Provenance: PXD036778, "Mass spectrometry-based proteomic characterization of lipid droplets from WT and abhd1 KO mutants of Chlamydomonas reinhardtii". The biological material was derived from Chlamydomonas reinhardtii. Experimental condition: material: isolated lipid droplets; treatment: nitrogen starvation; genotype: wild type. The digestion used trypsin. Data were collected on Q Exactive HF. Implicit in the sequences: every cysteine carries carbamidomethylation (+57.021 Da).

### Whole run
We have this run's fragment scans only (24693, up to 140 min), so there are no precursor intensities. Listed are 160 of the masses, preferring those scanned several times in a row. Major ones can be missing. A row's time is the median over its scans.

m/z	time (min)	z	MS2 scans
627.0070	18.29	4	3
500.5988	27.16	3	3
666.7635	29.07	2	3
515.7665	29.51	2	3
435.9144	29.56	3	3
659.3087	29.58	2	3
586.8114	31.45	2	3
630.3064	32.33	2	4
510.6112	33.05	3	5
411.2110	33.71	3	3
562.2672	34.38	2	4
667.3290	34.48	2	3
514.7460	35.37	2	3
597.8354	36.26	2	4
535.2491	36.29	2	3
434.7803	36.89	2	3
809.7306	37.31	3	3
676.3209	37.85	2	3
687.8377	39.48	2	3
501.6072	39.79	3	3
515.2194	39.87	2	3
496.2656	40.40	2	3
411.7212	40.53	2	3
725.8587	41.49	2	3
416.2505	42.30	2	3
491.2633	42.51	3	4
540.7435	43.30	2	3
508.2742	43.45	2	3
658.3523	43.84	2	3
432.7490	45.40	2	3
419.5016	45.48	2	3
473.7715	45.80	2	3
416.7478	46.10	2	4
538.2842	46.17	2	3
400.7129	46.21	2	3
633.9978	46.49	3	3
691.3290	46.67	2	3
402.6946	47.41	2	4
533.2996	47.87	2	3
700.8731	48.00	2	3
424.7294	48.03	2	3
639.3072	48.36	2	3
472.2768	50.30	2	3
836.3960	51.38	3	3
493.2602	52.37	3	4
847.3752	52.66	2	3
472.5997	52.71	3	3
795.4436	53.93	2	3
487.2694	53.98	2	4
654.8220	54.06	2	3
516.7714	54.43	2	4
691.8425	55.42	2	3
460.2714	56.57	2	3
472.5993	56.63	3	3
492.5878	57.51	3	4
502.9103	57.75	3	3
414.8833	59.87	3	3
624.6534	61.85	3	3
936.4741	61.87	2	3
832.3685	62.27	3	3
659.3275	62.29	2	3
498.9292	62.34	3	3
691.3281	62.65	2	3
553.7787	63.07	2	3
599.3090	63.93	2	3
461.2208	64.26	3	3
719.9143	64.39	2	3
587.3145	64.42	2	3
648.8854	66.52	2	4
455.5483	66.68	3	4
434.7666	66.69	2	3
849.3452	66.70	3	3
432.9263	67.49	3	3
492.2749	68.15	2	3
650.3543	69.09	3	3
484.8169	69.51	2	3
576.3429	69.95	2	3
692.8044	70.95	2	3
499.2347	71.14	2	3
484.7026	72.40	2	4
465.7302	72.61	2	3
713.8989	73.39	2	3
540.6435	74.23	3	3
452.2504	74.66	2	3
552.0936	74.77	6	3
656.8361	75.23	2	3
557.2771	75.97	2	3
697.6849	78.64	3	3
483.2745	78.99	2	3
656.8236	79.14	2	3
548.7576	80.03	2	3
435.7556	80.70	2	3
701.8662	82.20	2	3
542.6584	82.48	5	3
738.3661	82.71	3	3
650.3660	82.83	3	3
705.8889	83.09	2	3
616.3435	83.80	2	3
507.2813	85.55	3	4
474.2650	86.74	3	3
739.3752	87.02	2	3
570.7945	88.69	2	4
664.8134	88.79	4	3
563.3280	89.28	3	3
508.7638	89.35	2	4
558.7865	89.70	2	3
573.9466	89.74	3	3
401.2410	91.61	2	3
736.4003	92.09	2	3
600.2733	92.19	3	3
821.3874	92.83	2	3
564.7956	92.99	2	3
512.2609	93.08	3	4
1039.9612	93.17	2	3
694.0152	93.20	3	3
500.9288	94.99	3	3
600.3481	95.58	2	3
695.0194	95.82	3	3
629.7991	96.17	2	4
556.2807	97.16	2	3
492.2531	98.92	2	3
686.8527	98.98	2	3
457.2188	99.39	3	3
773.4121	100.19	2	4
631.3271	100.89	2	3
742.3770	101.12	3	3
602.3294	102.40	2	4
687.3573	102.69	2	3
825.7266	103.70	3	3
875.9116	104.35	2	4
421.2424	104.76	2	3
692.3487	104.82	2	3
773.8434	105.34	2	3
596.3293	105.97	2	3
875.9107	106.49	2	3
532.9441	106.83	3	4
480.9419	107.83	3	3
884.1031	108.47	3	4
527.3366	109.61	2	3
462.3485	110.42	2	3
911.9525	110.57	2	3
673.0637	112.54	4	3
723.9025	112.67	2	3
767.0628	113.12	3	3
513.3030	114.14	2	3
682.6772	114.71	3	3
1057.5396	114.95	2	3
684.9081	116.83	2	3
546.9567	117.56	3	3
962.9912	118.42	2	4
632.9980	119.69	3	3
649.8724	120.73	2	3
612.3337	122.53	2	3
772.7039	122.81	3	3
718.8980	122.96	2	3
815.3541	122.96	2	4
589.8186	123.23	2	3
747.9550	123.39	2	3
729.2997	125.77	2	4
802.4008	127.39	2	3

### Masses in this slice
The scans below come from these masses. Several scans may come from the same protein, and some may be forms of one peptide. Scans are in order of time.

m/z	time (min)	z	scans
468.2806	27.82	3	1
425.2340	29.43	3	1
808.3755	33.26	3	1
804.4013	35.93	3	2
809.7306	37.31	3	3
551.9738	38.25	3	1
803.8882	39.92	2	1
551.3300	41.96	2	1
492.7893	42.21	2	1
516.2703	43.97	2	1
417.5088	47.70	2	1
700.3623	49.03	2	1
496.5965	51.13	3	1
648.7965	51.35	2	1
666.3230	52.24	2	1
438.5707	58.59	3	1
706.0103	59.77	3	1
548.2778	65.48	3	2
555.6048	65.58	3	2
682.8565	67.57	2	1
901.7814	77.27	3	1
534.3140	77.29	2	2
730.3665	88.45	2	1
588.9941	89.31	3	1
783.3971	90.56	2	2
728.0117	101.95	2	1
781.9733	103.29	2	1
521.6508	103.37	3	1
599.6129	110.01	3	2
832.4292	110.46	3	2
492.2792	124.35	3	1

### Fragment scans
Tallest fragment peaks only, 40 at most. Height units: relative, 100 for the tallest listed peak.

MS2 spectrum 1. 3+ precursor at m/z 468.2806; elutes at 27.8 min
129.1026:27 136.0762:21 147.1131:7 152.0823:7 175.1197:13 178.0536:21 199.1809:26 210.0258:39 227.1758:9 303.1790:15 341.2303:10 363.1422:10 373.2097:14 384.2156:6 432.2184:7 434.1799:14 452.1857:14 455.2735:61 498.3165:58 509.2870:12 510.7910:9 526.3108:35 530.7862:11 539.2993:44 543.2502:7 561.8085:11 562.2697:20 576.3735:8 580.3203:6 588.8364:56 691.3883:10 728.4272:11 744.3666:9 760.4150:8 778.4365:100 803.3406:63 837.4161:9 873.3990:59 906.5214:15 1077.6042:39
Likeliest peptide: LLVGNKSDLTSKK
ID confidence: 99%
Interpreted peaks: 129.1026 (y_1-H2O), 147.1131 (y_1), 199.1809 (a_2), 227.1758 (b_2), 510.7910 (y_9^2), 530.7862 (y_10-NH3^2), 539.2993 (y_10^2), 576.3735 (y_5), 580.3203 (y_11-NH3^2), 588.8364 (y_11^2), 691.3883 (y_6), 760.4150 (y_7-H2O), 778.4365 (y_7), 906.5214 (y_8), 1077.6042 (y_10)

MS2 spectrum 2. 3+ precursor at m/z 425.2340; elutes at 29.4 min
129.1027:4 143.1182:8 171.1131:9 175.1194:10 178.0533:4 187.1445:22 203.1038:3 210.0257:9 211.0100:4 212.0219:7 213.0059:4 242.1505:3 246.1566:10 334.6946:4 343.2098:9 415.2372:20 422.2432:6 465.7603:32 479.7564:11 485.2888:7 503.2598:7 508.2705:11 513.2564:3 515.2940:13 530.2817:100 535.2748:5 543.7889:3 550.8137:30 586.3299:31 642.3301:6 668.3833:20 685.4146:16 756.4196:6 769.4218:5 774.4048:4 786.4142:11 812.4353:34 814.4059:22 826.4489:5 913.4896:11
Likeliest peptide: TITEGLRQEAR
ID confidence: 99%
Interpreted peaks: 143.1182 (internal GL-CO), 171.1131 (internal GL), 175.1194 (y_1), 187.1445 (a_2), 246.1566 (y_2), 415.2372 (y_7^2), 479.7564 (y_8^2), 503.2598 (y_4), 530.2817 (y_9^2), 642.3301 (y_5-NH3), 812.4353 (y_7-NH3)

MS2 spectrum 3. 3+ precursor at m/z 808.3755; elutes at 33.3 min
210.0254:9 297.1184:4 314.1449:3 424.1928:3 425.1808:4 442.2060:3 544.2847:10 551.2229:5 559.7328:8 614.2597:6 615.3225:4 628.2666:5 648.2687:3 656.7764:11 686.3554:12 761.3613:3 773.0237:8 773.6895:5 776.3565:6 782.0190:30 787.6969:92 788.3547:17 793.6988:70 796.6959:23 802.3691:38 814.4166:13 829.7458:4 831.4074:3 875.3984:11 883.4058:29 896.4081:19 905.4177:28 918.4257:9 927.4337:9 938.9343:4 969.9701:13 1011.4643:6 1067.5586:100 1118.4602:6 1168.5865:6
Likeliest peptide: QGQQQPAAAAEHTPGVQAAPTGNR and a calcium ion in place of two protons (+37.947 Da), position not fixed by the fragments
ID confidence: 40%
Interpreted peaks: 297.1184 (b_3-NH3), 314.1449 (b_3), 424.1928 (b_4-H2O), 425.1808 (b_4-NH3), 442.2060 (b_4), 544.2847 (y_5), 615.3225 (y_6), 628.2666 (b_12^2), 686.3554 (y_7), 802.3691 (parent-H2O^3), 814.4166 (y_8), 918.4257 (y_19-H2O^2), 927.4337 (y_19^2), 1067.5586 (y_11), 1118.4602 (b_11)

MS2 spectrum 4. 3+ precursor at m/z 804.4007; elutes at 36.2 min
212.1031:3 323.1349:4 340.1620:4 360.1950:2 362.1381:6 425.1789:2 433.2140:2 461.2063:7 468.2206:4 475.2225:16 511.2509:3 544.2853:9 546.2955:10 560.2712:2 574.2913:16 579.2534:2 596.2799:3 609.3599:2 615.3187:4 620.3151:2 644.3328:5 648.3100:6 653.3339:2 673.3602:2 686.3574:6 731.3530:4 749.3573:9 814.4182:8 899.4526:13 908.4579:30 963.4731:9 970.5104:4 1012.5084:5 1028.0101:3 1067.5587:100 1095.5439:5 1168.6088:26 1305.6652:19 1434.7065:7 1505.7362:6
Likeliest peptide: [Delta:H(2)C(2)]-QGQQQPAAAAEHTPGVQAAPTGNR
ID confidence: 85%
Interpreted peaks: 212.1031 (b_2), 323.1349 (b_3-NH3), 340.1620 (b_3), 468.2206 (b_4), 511.2509 (internal PAAAAE), 544.2853 (y_5), 579.2534 (b_5-NH3), 596.2799 (b_5), 615.3187 (y_6), 644.3328 (y_13-H2O^2), 653.3339 (y_13^2), 686.3574 (y_7), 814.4182 (y_8), 899.4526 (y_19-H2O^2), 908.4579 (y_19^2), 963.4731 (y_20-H2O^2), 970.5104 (y_10), 1028.0101 (y_21-NH3^2), 1067.5587 (y_11), 1168.6088 (y_12), 1305.6652 (y_13), 1434.7065 (y_14), 1505.7362 (y_15)

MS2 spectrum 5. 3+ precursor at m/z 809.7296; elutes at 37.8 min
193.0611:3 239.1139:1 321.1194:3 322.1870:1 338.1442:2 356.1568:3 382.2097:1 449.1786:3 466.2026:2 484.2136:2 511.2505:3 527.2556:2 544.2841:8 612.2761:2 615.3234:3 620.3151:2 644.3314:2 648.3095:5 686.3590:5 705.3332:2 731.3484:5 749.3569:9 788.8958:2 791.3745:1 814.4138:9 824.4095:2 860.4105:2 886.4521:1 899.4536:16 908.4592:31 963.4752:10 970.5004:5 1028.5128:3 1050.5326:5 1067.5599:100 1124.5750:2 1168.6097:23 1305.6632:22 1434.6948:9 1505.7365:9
Compared with scan 4, this peptide measures about 15.99 Da heavier. Shared peaks include scan 4's y_8, y_10, y_11, y_12, y_13, y_14, y_15 and y_19^2. Moved by the same mass: scan 4's b_3 to 356.1568, b_4 to 484.2136, b_5 to 612.2761.
Likeliest peptide: [Acetyl]-QGQQQPAAAAEHTPGVQAAPTGNR
ID confidence: 85%
Interpreted peaks: 239.1139 (internal HT), 338.1442 (b_3-H2O), 356.1568 (b_3), 382.2097 (internal PGVQ), 466.2026 (b_4-H2O), 484.2136 (b_4), 511.2505 (internal PAAAAE), 527.2556 (y_5-NH3), 544.2841 (y_5), 612.2761 (b_5), 615.3234 (y_6), 644.3314 (y_13-H2O^2), 686.3590 (y_7), 788.8958 (y_16^2), 814.4138 (y_8), 824.4095 (y_17^2), 899.4536 (y_19-H2O^2), 908.4592 (y_19^2), 963.4752 (y_20-H2O^2), 970.5004 (y_10), 1050.5326 (y_11-NH3), 1067.5599 (y_11), 1168.6097 (y_12), 1305.6632 (y_13), 1434.6948 (y_14), 1505.7365 (y_15)

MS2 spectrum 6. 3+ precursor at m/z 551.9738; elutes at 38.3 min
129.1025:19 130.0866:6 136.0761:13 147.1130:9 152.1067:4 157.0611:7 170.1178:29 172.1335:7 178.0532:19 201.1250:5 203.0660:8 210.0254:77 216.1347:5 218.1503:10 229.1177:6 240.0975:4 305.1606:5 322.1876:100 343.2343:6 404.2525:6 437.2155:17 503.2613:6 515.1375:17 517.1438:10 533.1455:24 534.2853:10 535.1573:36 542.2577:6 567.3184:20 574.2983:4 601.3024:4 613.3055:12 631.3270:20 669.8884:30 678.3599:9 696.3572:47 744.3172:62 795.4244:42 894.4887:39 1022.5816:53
Likeliest peptide: SDLTSKKVVEYSVAK
ID confidence: 99%
Interpreted peaks: 129.1025 (y_1-H2O), 130.0866 (y_1-NH3), 136.0761 (immonium Y), 147.1130 (y_1), 201.1250 (y_2-NH3), 203.0660 (b_2), 218.1503 (y_2), 404.2525 (y_4), 567.3184 (y_5), 669.8884 (y_12^2), 696.3572 (y_6), 795.4244 (y_7), 894.4887 (y_8), 1022.5816 (y_9)

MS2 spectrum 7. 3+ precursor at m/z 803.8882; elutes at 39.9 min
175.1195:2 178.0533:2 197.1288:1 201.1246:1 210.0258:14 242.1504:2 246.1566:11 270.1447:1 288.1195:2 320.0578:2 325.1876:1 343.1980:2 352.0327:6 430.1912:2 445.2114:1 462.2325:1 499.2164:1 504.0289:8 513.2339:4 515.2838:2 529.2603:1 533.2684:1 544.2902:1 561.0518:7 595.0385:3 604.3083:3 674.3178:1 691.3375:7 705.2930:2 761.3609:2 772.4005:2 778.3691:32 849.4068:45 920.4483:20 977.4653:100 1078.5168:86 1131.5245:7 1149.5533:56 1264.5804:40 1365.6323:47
Likeliest peptide: not identified

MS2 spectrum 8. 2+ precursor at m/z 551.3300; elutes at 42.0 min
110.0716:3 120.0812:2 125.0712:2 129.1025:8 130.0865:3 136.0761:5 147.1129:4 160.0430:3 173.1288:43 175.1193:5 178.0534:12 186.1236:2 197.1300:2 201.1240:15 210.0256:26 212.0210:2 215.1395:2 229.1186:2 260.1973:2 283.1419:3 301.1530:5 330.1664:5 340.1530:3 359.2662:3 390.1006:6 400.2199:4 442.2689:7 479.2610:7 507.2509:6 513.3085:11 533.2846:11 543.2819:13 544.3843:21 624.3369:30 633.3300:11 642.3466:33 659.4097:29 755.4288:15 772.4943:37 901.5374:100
Likeliest peptide: TVELDGKVIK
ID confidence: 99%
Interpreted peaks: 129.1025 (y_1-H2O), 130.0865 (y_1-NH3), 147.1129 (y_1), 173.1288 (a_2), 186.1236 (internal GK), 201.1240 (b_2), 229.1186 (internal VE), 260.1973 (y_2), 301.1530 (internal DGK), 330.1664 (b_3), 359.2662 (y_3), 400.2199 (internal DGKV), 442.2689 (y_8-H2O^2), 544.3843 (y_5), 659.4097 (y_6), 772.4943 (y_7), 901.5374 (y_8)

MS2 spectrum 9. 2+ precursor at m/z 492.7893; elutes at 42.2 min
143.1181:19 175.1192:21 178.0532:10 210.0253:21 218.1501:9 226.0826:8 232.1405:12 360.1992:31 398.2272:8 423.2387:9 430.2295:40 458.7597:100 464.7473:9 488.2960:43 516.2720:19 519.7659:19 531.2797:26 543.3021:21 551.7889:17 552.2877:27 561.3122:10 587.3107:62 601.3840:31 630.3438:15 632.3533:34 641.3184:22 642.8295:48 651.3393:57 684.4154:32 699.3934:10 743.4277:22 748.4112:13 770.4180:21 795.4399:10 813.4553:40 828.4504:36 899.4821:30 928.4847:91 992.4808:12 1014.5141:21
Likeliest peptide: QILVTPDAK
ID confidence: 90%
Interpreted peaks: 218.1501 (y_2), 430.2295 (y_4), 531.2797 (y_5), 630.3438 (y_6), 743.4277 (y_7)

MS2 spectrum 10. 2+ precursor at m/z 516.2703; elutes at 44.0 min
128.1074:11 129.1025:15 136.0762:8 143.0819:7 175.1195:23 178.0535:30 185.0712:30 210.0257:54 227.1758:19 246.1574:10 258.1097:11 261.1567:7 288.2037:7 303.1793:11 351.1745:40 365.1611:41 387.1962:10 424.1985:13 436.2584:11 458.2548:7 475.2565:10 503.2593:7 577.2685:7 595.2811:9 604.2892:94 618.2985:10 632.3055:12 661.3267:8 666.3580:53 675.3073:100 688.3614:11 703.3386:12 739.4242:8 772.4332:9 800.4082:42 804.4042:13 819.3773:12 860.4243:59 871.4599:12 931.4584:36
Likeliest peptide: AARFEGAPGR
ID confidence: 70%
Alternative assignments: RAATAGAGGGSR 15%
Different peptides fit this precursor.
Interpreted peaks, assuming the first: 143.0819 (b_2), 175.1195 (y_1), 800.4082 (b_8), 871.4599 (y_8-H2O)

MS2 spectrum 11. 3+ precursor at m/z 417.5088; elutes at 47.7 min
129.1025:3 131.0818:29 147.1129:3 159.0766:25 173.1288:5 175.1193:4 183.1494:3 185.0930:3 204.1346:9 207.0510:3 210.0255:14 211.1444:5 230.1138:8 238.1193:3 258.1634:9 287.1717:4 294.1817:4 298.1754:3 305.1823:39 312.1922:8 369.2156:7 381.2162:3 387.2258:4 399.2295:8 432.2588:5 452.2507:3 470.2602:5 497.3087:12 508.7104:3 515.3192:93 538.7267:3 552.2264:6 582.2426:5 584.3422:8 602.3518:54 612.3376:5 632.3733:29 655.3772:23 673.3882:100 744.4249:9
Likeliest peptide: SADGQEDSAENK
ID confidence: 30%
Interpreted peaks: 129.1025 (y_1-H2O), 131.0818 (y_2^2), 147.1129 (y_1), 159.0766 (b_2), 582.2426 (y_11^2)

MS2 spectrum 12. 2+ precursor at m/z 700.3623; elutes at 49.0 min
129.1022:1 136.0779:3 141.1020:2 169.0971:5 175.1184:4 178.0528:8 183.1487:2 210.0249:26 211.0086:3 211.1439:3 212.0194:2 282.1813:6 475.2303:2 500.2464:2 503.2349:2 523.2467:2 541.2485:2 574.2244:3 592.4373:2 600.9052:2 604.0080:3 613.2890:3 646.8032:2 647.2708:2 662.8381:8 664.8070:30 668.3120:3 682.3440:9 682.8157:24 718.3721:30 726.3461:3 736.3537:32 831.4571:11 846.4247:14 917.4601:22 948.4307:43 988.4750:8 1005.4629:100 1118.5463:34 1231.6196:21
Likeliest peptide: APLLGPDGGVSSSSR
ID confidence: 99%
Interpreted peaks: 141.1020 (a_2), 169.0971 (b_2), 175.1184 (y_1), 183.1487 (internal PL-CO), 211.1439 (internal PL), 282.1813 (b_3), 503.2349 (y_11^2), 523.2467 (y_5), 736.3537 (y_8), 948.4307 (y_10), 1005.4629 (y_11), 1118.5463 (y_12), 1231.6196 (y_13)

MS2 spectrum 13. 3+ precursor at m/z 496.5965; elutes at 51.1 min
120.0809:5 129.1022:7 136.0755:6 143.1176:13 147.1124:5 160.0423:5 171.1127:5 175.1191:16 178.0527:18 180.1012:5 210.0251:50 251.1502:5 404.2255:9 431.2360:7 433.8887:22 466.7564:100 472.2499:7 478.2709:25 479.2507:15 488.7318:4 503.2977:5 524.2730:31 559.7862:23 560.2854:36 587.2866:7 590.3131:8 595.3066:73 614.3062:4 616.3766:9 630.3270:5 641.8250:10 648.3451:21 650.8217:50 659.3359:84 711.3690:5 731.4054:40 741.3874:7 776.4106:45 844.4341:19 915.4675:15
Likeliest peptide: AVQAADAGRAW[Dioxidation]LAR
ID confidence: 85%
Interpreted peaks: 143.1176 (a_2), 171.1127 (b_2), 175.1191 (y_1), 431.2360 (y_7^2), 466.7564 (y_8^2), 524.2730 (y_9^2), 559.7862 (y_10^2), 560.2854 (y_4-NH3), 595.3066 (y_11^2), 648.3451 (y_5), 650.8217 (y_12-NH3^2), 659.3359 (y_12^2), 844.4341 (y_7-NH3)

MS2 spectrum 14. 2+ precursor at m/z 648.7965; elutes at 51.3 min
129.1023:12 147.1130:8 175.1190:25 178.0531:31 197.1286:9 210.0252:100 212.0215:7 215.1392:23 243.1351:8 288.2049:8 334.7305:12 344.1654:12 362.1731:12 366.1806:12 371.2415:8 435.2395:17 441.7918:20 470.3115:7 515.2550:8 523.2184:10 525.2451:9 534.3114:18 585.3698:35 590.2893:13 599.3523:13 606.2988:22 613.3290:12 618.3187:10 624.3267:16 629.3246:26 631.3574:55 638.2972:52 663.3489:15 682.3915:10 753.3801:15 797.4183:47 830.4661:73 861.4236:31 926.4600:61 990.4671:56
Likeliest peptide: ELEDM[Oxidation]EVM[Oxidation]LR
ID confidence: 75%
Interpreted peaks: 175.1190 (y_1), 215.1392 (a_2), 243.1351 (b_2), 288.2049 (y_2), 371.2415 (y_3-CH4SO), 435.2395 (y_3), 470.3115 (y_4-CH4SO), 534.3114 (y_4), 599.3523 (y_5-CH4SO), 663.3489 (y_5)

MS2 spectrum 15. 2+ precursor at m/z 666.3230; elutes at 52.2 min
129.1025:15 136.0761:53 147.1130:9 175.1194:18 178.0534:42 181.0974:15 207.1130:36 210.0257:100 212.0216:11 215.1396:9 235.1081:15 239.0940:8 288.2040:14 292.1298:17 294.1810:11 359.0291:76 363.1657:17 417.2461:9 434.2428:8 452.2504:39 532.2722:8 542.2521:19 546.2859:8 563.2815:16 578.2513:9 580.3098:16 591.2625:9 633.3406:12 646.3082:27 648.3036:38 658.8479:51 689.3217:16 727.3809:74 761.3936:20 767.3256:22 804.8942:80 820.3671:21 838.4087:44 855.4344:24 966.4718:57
Likeliest peptide: AYNQQFQGTFK
ID confidence: 99%
Interpreted peaks: 129.1025 (y_1-H2O), 136.0761 (immonium Y), 147.1130 (y_1), 207.1130 (a_2), 235.1081 (b_2), 294.1810 (y_2), 434.2428 (y_4-H2O), 452.2504 (y_4), 563.2815 (y_5-NH3), 580.3098 (y_5), 727.3809 (y_6), 838.4087 (y_7-NH3), 855.4344 (y_7), 966.4718 (y_8-NH3)

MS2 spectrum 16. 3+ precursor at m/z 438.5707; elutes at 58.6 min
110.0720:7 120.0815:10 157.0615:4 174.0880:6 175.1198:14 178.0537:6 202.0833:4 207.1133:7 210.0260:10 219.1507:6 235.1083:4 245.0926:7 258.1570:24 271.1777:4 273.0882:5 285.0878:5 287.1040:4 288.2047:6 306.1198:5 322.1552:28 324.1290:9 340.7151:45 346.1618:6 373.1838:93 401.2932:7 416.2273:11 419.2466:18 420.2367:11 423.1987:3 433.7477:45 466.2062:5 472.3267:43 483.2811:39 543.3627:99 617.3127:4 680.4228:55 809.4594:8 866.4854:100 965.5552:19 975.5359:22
Likeliest peptide: NSFVGEHAAILR
ID confidence: 99%
Interpreted peaks: 110.0720 (immonium H), 120.0815 (immonium F), 174.0880 (a_2), 175.1198 (y_1), 202.0833 (b_2), 207.1133 (internal SF-CO), 235.1083 (internal SF), 271.1777 (y_2-NH3), 288.2047 (y_2), 306.1198 (internal GEH-H2O), 324.1290 (internal GEH), 340.7151 (y_6^2), 401.2932 (y_3), 423.1987 (internal VGEH), 433.7477 (y_8^2), 472.3267 (y_4), 483.2811 (y_9^2), 543.3627 (y_5), 680.4228 (y_6), 809.4594 (y_7), 866.4854 (y_8), 965.5552 (y_9)

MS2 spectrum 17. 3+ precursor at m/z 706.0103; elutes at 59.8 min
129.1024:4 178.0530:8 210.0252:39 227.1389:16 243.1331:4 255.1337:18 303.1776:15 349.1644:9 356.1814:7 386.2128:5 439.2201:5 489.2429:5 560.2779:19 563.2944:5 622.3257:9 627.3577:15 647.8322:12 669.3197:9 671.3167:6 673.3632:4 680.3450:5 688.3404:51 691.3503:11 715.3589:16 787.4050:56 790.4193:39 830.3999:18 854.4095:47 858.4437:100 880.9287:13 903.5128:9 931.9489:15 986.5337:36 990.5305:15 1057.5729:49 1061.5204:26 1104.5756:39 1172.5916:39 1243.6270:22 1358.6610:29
Likeliest peptide: [Delta:H(2)C(2)]-VETTTEADADAKAVQAADAGR
ID confidence: 85%
Interpreted peaks: 227.1389 (a_2), 255.1337 (b_2), 303.1776 (y_3), 356.1814 (b_3), 439.2201 (b_4-H2O), 489.2429 (y_5), 560.2779 (y_6), 622.3257 (y_13^2), 669.3197 (b_6-H2O), 671.3167 (y_7-NH3), 688.3404 (y_7), 715.3589 (y_15^2), 787.4050 (y_8), 830.3999 (y_17^2), 858.4437 (y_9), 880.9287 (y_18^2), 986.5337 (y_10), 1057.5729 (y_11), 1172.5916 (y_12), 1243.6270 (y_13), 1358.6610 (y_14)

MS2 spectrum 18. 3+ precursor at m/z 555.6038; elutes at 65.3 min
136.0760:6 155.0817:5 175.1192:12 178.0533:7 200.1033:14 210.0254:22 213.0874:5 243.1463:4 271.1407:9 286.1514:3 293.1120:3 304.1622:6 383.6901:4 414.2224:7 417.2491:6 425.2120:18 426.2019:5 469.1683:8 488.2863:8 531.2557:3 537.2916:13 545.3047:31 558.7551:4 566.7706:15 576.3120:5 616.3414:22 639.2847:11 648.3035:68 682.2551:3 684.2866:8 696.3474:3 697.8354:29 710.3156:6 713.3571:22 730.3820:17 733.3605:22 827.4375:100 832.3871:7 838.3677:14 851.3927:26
Likeliest peptide: GAAAVYAPDPNAGALER and a sodium ion in place of a proton (+21.982 Da), position not fixed by the fragments
ID confidence: 90%
Interpreted peaks: 136.0760 (immonium Y), 175.1192 (y_1), 200.1033 (b_3), 243.1463 (a_4), 271.1407 (b_4), 286.1514 (y_2-H2O), 304.1622 (y_2), 414.2224 (y_8^2), 417.2491 (y_3), 469.1683 (internal YAPD[Cation:Na]), 488.2863 (y_4), 531.2557 (y_10^2), 545.3047 (y_5), 566.7706 (y_11^2), 616.3414 (y_6), 648.3035 (y_12^2), 697.8354 (y_13^2), 713.3571 (y_7-NH3), 730.3820 (y_7), 733.3605 (y_14^2), 827.4375 (y_8), 838.3677 (b_9)

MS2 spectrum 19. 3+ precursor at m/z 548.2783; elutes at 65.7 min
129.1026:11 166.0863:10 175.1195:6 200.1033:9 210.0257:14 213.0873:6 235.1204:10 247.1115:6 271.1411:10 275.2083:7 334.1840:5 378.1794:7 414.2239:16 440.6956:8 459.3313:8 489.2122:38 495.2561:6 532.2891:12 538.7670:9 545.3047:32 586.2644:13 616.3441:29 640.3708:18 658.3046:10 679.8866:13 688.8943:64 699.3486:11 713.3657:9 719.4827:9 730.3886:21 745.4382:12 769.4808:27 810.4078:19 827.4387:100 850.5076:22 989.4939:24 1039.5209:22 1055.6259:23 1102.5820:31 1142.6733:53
Compared with scan 18, the neutral mass is about 21.98 Da lighter. Recurring here: that scan's b_3, b_4, y_1, y_5, y_6, y_7, y_8 and y_8^2.
Likeliest peptide: GAAAVYAPDPNAGALER
ID confidence: 99%
Interpreted peaks: 175.1195 (y_1), 200.1033 (b_3), 271.1411 (b_4), 414.2239 (y_8^2), 545.3047 (y_5), 616.3441 (y_6), 713.3657 (y_7-NH3), 730.3886 (y_7), 810.4078 (y_8-NH3), 827.4387 (y_8), 1039.5209 (y_10)

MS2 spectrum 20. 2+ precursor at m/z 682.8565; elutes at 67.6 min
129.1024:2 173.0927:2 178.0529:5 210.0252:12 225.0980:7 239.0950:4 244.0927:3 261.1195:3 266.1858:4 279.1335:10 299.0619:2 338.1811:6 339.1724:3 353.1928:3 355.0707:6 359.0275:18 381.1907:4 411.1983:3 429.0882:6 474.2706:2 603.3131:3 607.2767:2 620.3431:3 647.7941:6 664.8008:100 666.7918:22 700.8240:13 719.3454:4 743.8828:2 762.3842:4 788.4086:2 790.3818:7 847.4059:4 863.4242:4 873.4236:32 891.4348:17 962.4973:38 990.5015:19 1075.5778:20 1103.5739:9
Likeliest peptide: REQGTFATVLNQ as its M+1 isotope
ID confidence: 80%
Interpreted peaks: 244.0927 (y_2-NH3), 261.1195 (y_2), 719.3454 (b_6), 762.3842 (a_7), 790.3818 (b_7), 873.4236 (b_8-H2O), 891.4348 (b_8), 990.5015 (b_9), 1103.5739 (b_10)

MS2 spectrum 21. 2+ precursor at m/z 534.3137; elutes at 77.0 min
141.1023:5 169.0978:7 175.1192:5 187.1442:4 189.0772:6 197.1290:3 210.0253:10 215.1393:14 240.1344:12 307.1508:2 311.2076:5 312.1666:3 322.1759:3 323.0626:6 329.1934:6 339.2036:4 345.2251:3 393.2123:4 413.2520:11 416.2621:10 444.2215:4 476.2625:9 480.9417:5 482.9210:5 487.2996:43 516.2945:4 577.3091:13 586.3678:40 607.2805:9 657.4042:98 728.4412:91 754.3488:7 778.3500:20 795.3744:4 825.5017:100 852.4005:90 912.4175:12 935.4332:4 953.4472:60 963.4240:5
Likeliest peptide: ELPAAVAAGLR
ID confidence: 99%
Interpreted peaks: 141.1023 (internal PA-CO), 169.0978 (internal PA), 175.1192 (y_1), 215.1393 (a_2), 240.1344 (internal PAA), 322.1759 (b_3-H2O), 339.2036 (internal PAAV), 345.2251 (y_3), 393.2123 (b_4-H2O), 413.2520 (y_9^2), 416.2621 (y_4), 487.2996 (y_5), 586.3678 (y_6), 657.4042 (y_7), 728.4412 (y_8), 825.5017 (y_9)

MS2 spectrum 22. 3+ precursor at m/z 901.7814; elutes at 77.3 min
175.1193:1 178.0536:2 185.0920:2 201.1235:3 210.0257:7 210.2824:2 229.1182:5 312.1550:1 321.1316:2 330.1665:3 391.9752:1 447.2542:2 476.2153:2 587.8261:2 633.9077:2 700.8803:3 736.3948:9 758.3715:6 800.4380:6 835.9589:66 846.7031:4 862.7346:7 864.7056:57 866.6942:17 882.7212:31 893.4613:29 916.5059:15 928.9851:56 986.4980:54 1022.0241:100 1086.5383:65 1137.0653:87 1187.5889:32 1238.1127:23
Likeliest peptide: VETTTEADADAKAVQAADAGRAW[Oxidation]LAR
ID confidence: 65%
Interpreted peaks: 175.1193 (y_1), 201.1235 (a_2), 229.1182 (b_2), 312.1550 (b_3-H2O), 330.1665 (b_3), 700.8803 (y_13^2), 736.3948 (y_14^2), 800.4380 (y_15^2), 835.9589 (y_16^2), 893.4613 (y_17^2), 916.5059 (y_8), 928.9851 (y_18^2), 986.4980 (y_19^2), 1022.0241 (y_20^2), 1086.5383 (y_21^2), 1137.0653 (y_22^2), 1187.5889 (y_23^2), 1238.1127 (y_24^2)

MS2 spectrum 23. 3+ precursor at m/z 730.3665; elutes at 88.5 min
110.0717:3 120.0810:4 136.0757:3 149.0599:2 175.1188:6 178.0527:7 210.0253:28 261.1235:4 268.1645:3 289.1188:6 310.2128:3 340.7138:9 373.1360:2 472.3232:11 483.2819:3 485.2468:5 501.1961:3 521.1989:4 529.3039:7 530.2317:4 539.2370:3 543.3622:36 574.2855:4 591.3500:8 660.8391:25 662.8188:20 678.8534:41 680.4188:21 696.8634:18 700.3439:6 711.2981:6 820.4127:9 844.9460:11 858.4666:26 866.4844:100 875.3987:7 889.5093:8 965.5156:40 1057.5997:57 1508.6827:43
Relative to scan 16, this peptide measures about 875.39 Da heavier. Shared peaks include that scan's y_1, y_4, y_5, y_6, y_6^2, y_8 and y_9^2.
Likeliest peptide: AGEDQAFRN[Deamidated]SFVGEHAAILR
ID confidence: 80%
Alternative assignments: AGEDQAFRNSFVGEHAAILR as its M+1 isotope 10%
The 1 Da shift has two readings: isotope or deamidation.
Interpreted peaks, assuming the first: 110.0717 (immonium H), 120.0810 (immonium F), 175.1188 (y_1), 340.7138 (y_6^2), 373.1360 (b_4), 472.3232 (y_4), 483.2819 (y_9^2), 501.1961 (b_5), 530.2317 (b_10-H2O^2), 539.2370 (b_10^2), 543.3622 (y_5), 680.4188 (y_6), 844.9460 (y_15^2), 866.4844 (y_8), 875.3987 (b_8)

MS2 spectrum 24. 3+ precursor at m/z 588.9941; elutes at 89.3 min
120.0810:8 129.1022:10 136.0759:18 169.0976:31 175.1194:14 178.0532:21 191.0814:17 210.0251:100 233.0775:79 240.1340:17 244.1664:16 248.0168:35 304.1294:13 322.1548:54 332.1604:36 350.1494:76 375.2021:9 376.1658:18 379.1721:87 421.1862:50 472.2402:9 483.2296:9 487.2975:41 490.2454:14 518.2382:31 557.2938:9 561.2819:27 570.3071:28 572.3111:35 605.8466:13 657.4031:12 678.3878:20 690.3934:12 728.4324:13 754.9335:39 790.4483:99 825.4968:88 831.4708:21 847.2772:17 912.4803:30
Against scan 21, the neutral mass is about 697.35 Da heavier. Recurring here: that scan's y_1, y_5, y_7, y_8 and y_9.
Likeliest peptide: GQAEGVRELPAAVAAGLR
ID confidence: 90%
Interpreted peaks: 175.1194 (y_1), 240.1340 (internal PAA), 487.2975 (y_5), 657.4031 (y_7), 728.4324 (y_8), 754.9335 (y_15^2), 790.4483 (y_16^2), 825.4968 (y_9)

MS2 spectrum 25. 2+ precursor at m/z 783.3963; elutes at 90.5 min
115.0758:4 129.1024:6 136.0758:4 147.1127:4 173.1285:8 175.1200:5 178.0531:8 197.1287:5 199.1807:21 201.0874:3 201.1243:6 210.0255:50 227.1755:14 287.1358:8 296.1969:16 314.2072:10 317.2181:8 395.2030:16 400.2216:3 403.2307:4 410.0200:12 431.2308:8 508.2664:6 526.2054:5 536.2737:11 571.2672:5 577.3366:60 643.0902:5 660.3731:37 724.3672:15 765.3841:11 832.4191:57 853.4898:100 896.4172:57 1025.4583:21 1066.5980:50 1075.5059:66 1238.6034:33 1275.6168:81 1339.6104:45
Likeliest peptide: LLSLNEGDM[Oxidation]PYGIK
ID confidence: 99%
Interpreted peaks: 129.1024 (y_1-H2O), 136.0758 (immonium Y), 147.1127 (y_1), 199.1807 (a_2), 227.1755 (b_2), 296.1969 (b_3-H2O), 314.2072 (b_3), 317.2181 (y_3), 431.2308 (internal PYGI), 577.3366 (y_5), 660.3731 (y_6-CH4SO), 724.3672 (y_6), 832.4191 (y_8-CH4SO), 896.4172 (y_8), 1025.4583 (y_9), 1075.5059 (y_10-CH4SO), 1275.6168 (y_12-CH4SO), 1339.6104 (y_12)
Probably co-isolated: TGQIVNVPVGPGTLGR/2 at m/z 782.94, with 175.1200 (y_1), 287.1358 (b_3), 400.2216 (b_4), 853.4898 (y_9), 1066.5980 (y_11)

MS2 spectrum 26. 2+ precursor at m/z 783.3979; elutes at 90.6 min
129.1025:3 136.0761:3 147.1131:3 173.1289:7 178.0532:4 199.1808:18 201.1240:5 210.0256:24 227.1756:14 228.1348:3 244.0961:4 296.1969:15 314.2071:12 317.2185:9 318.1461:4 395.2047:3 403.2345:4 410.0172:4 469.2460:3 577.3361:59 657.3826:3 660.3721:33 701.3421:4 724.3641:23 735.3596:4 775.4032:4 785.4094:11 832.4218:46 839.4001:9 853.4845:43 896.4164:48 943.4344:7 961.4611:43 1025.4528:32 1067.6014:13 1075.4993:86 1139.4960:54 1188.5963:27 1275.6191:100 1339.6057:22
The same precursor as scan 25 and at about the same time. The peaks in common include scan 25's b_3, y_1, y_3, y_5, y_6, y_8, y_9 and y_12.
Likeliest peptide: LLSLNEGDM[Oxidation]PYGIK
ID confidence: 99%
Interpreted peaks: 129.1025 (y_1-H2O), 136.0761 (immonium Y), 147.1131 (y_1), 199.1808 (a_2), 227.1756 (b_2), 296.1969 (b_3-H2O), 314.2071 (b_3), 317.2185 (y_3), 318.1461 (internal PYG), 577.3361 (y_5), 660.3721 (y_6-CH4SO), 724.3641 (y_6), 775.4032 (y_7-CH4SO), 832.4218 (y_8-CH4SO), 839.4001 (y_7), 896.4164 (y_8), 961.4611 (y_9-CH4SO), 1025.4528 (y_9), 1075.4993 (y_10-CH4SO), 1139.4960 (y_10), 1188.5963 (y_11-CH4SO), 1275.6191 (y_12-CH4SO), 1339.6057 (y_12)

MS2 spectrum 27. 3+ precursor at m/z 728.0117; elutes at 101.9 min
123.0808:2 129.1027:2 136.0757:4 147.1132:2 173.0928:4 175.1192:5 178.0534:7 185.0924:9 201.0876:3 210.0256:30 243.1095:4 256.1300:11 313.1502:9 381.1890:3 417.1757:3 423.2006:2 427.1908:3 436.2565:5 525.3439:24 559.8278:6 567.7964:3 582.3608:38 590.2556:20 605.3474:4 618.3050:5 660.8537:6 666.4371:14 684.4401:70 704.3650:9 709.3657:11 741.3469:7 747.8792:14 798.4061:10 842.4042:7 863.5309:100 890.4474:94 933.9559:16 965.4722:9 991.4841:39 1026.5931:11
Likeliest peptide: AEDSPSTSSSDDLFGLELRR
ID confidence: 90%
Interpreted peaks: 173.0928 (a_2), 175.1192 (y_1), 201.0876 (b_2), 559.8278 (y_9^2), 660.8537 (y_11^2), 704.3650 (y_12^2), 747.8792 (y_13^2), 798.4061 (y_14^2), 890.4474 (y_16^2), 933.9559 (y_17^2), 991.4841 (y_18^2)

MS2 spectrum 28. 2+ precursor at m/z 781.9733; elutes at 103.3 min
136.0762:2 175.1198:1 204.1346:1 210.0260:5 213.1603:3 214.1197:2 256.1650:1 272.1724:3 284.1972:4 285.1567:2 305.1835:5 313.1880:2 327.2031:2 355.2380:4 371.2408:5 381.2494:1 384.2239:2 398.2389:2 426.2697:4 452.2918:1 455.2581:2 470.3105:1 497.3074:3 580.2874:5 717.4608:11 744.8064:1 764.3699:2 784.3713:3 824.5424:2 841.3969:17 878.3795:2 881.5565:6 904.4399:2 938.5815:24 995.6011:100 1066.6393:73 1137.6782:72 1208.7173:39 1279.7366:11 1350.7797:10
Likeliest peptide: VLAAAAAGGGGALLVVPR
ID confidence: 99%
Interpreted peaks: 175.1198 (y_1), 213.1603 (b_2), 214.1197 (internal AAA), 256.1650 (internal LAA), 272.1724 (y_2), 284.1972 (b_3), 285.1567 (internal AAAA), 327.2031 (internal LAAA), 355.2380 (b_4), 371.2408 (y_3), 426.2697 (b_5), 470.3105 (y_4), 497.3074 (b_6), 824.5424 (y_8), 881.5565 (y_9), 938.5815 (y_10), 995.6011 (y_11), 1066.6393 (y_12), 1137.6782 (y_13), 1208.7173 (y_14), 1279.7366 (y_15), 1350.7797 (y_16)

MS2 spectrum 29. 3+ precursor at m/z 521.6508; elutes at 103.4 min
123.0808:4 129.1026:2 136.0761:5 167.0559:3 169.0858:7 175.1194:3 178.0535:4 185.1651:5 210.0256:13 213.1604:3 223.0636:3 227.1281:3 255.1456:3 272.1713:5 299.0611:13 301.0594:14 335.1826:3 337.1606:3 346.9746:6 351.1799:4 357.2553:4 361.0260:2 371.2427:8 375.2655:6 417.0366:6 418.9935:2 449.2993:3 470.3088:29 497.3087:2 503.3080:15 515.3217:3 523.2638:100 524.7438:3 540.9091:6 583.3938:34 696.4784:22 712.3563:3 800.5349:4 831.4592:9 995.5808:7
Same neutral mass as scan 28, in a different charge state and at about the same time. Shared peaks include scan 28's b_2, b_6, y_1, y_2, y_3 and y_4.
Likeliest peptide: VLAAAAAGGGGALLVVPR
ID confidence: 99%
Interpreted peaks: 175.1194 (y_1), 185.1651 (a_2), 213.1604 (b_2), 255.1456 (y_2-NH3), 272.1713 (y_2), 371.2427 (y_3), 470.3088 (y_4), 497.3087 (b_6), 583.3938 (y_5), 696.4784 (y_6)

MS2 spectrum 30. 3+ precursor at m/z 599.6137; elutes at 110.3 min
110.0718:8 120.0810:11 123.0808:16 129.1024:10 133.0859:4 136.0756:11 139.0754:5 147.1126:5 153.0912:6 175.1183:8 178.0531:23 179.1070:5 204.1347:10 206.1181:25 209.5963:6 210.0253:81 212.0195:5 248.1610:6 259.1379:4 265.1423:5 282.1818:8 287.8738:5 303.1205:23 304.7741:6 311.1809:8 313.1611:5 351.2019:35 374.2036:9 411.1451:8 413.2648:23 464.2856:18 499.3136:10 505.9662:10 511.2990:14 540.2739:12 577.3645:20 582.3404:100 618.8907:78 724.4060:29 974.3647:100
Likeliest peptide: NSNHGSFDDVM[Oxidation]LLFGK
ID confidence: 90%
Interpreted peaks: 110.0718 (immonium H), 120.0810 (immonium F), 129.1024 (y_1-H2O), 147.1126 (y_1), 204.1347 (y_2), 351.2019 (y_3), 464.2856 (y_4), 577.3645 (y_5), 724.4060 (y_6), 974.3647 (b_9)

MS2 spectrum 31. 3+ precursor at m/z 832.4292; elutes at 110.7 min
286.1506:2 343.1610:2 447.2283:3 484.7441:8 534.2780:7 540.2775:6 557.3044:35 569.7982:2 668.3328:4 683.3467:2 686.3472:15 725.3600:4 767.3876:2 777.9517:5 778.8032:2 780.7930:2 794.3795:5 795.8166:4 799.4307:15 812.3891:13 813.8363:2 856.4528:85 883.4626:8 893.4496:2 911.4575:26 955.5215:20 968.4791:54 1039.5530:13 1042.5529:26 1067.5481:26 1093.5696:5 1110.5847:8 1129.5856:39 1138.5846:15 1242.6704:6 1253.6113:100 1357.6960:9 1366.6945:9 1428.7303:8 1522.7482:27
Likeliest peptide: [Acetyl]-SRPTGPSSVGVADLSSVGIEPGVER
ID confidence: 99%
Interpreted peaks: 286.1506 (b_2), 343.1610 (internal TGPS), 447.2283 (b_9-H2O^2), 484.7441 (b_10^2), 534.2780 (b_11^2), 540.2775 (y_5-NH3), 557.3044 (y_5), 569.7982 (b_12^2), 668.3328 (y_6-H2O), 686.3472 (y_6), 725.3600 (b_7), 794.3795 (b_8-H2O), 799.4307 (y_7), 812.3891 (b_8), 856.4528 (y_8), 883.4626 (a_9), 893.4496 (b_9-H2O), 911.4575 (b_9), 955.5215 (y_9), 968.4791 (b_10), 1039.5530 (a_11), 1042.5529 (y_10), 1067.5481 (b_11), 1110.5847 (a_12), 1129.5856 (y_11), 1138.5846 (b_12), 1242.6704 (y_12), 1253.6113 (b_13), 1357.6960 (y_13), 1366.6945 (b_14), 1428.7303 (y_14), 1522.7482 (b_16-H2O)

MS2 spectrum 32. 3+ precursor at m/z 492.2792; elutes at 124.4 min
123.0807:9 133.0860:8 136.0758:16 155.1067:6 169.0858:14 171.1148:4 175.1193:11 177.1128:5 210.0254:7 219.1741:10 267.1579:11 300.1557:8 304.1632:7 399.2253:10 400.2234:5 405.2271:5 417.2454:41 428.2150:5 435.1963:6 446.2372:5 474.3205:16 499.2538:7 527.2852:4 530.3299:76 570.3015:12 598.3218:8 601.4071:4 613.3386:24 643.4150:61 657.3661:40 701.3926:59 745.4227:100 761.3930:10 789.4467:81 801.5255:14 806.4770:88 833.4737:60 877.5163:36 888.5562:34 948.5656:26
Likeliest peptide: VAEVQAAYLLLER
ID confidence: 99%
Interpreted peaks: 136.0758 (immonium Y), 171.1148 (b_2), 175.1193 (y_1), 300.1557 (b_3), 304.1632 (y_2), 399.2253 (b_4), 400.2234 (y_3-NH3), 417.2454 (y_3), 428.2150 (internal AEVQ), 527.2852 (b_5), 530.3299 (y_4), 598.3218 (b_6), 643.4150 (y_5), 789.4467 (y_6-NH3), 806.4770 (y_6), 877.5163 (y_7), 948.5656 (y_8)

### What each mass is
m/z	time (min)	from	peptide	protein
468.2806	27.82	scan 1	LLVGNKSDLTSKK	YPTC1
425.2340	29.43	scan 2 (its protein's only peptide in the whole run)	TITEGLRQEAR	Guanylate kinase 1 (A0A2K3DEF1) (rests on one peptide)
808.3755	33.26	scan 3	QGQQQPAAAAEHTPGVQAAPTGNR + a calcium ion in place of two protons (+37.947 Da) (site open) (only a guess)	Uncharacterized protein (A0A2K3DNW4), if the peptide is right
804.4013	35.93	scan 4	[Delta:H(2)C(2)]-QGQQQPAAAAEHTPGVQAAPTGNR	Uncharacterized protein (A0A2K3DNW4)
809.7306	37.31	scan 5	[Acetyl]-QGQQQPAAAAEHTPGVQAAPTGNR	Uncharacterized protein (A0A2K3DNW4)
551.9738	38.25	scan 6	SDLTSKKVVEYSVAK	YPTC1
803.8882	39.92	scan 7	not assigned	-
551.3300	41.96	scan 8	TVELDGKVIK	YPTC1
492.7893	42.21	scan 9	QILVTPDAK	ycf78
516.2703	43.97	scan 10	AARFEGAPGR (uncertain)	-
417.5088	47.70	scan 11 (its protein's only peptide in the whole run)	SADGQEDSAENK (only a guess)	Uncharacterized protein (A0A2K3CVU8), if the peptide is right (rests on one peptide)
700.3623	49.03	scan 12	APLLGPDGGVSSSSR	t-SNARE coiled-coil homology domain-containing protein (A0A2K3E5E3)
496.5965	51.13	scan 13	AVQAADAGRAW[Dioxidation]LAR	Uncharacterized protein (A0A2K3DNW4)
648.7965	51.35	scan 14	ELEDM[Oxidation]EVM[Oxidation]LR (uncertain)	Protein kinase domain-containing protein (A0A2K3CZC6), if the peptide is right
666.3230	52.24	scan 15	AYNQQFQGTFK	ycf78
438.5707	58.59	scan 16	NSFVGEHAAILR	1-alkyl-2-acetylglycerophosphocholine esterase (A0A2K3D2Z9)
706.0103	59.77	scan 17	[Delta:H(2)C(2)]-VETTTEADADAKAVQAADAGR	Uncharacterized protein (A0A2K3DNW4)
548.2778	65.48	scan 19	GAAAVYAPDPNAGALER	Uncharacterized protein (A0A2K3DNW4)
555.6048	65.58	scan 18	GAAAVYAPDPNAGALER with a sodium ion in place of a proton (+21.982 Da) (unlocalised)	Uncharacterized protein (A0A2K3DNW4)
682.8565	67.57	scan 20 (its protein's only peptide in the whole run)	REQGTFATVLNQ as its M+1 isotope (uncertain)	Uncharacterized protein (A0A2K3DFG0), if the peptide is right (rests on one peptide)
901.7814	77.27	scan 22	VETTTEADADAKAVQAADAGRAW[Oxidation]LAR (uncertain)	Uncharacterized protein (A0A2K3DNW4), if the peptide is right
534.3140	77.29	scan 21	ELPAAVAAGLR	1-alkyl-2-acetylglycerophosphocholine esterase (A0A2K3D2Z9)
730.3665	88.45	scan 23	AGEDQAFRN[Deamidated]SFVGEHAAILR (uncertain)	1-alkyl-2-acetylglycerophosphocholine esterase (A0A2K3D2Z9)
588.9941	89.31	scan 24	GQAEGVRELPAAVAAGLR	1-alkyl-2-acetylglycerophosphocholine esterase (A0A2K3D2Z9)
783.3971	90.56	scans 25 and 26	LLSLNEGDM[Oxidation]PYGIK	carotenoid 9,10-dioxygenase (A8J2Q9)
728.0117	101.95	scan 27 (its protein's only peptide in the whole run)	AEDSPSTSSSDDLFGLELRR	Transmembrane protein 135 N-terminal domain-containing protein (A0A2K3DHX6) (rests on one peptide)
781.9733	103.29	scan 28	VLAAAAAGGGGALLVVPR	1-alkyl-2-acetylglycerophosphocholine esterase (A0A2K3D2Z9)
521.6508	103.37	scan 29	VLAAAAAGGGGALLVVPR	1-alkyl-2-acetylglycerophosphocholine esterase (A0A2K3D2Z9)
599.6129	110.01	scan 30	NSNHGSFDDVM[Oxidation]LLFGK	1-alkyl-2-acetylglycerophosphocholine esterase (A0A2K3D2Z9)
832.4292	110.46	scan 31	[Acetyl]-SRPTGPSSVGVADLSSVGIEPGVER	1-alkyl-2-acetylglycerophosphocholine esterase (A0A2K3D2Z9)
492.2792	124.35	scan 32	VAEVQAAYLLLER	1-alkyl-2-acetylglycerophosphocholine esterase (A0A2K3D2Z9)

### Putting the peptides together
- Scans 1, 6 and 8: 3 peptides of GTP-binding protein YPTC1 (YPTC1, Q39571). These scans cover residues 49-58 and 117-137 of its 203 residues.
- Scans 4, 5, 13, 17, 18 and 19: 4 peptides of Uncharacterized protein (CHLRE_06g278102v5, A0A2K3DNW4). These scans cover residues 143-209 of its 317 residues. Scans 3 and 22 may belong here too.
- Scans 9 and 15: 2 peptides of Uncharacterized membrane protein ycf78 (ycf78, P36495). These scans cover residues 632-640 and 907-917 of its 1995 residues.
- Scans 16, 21, 23, 24, 28, 29, 30, 31 and 32: 8 peptides of 1-alkyl-2-acetylglycerophosphocholine esterase (CHLRE_12g505400v5, A0A2K3D2Z9). These scans cover residues 2-26, 223-235, 239-256, 342-375 and 443-462 of its 495 residues.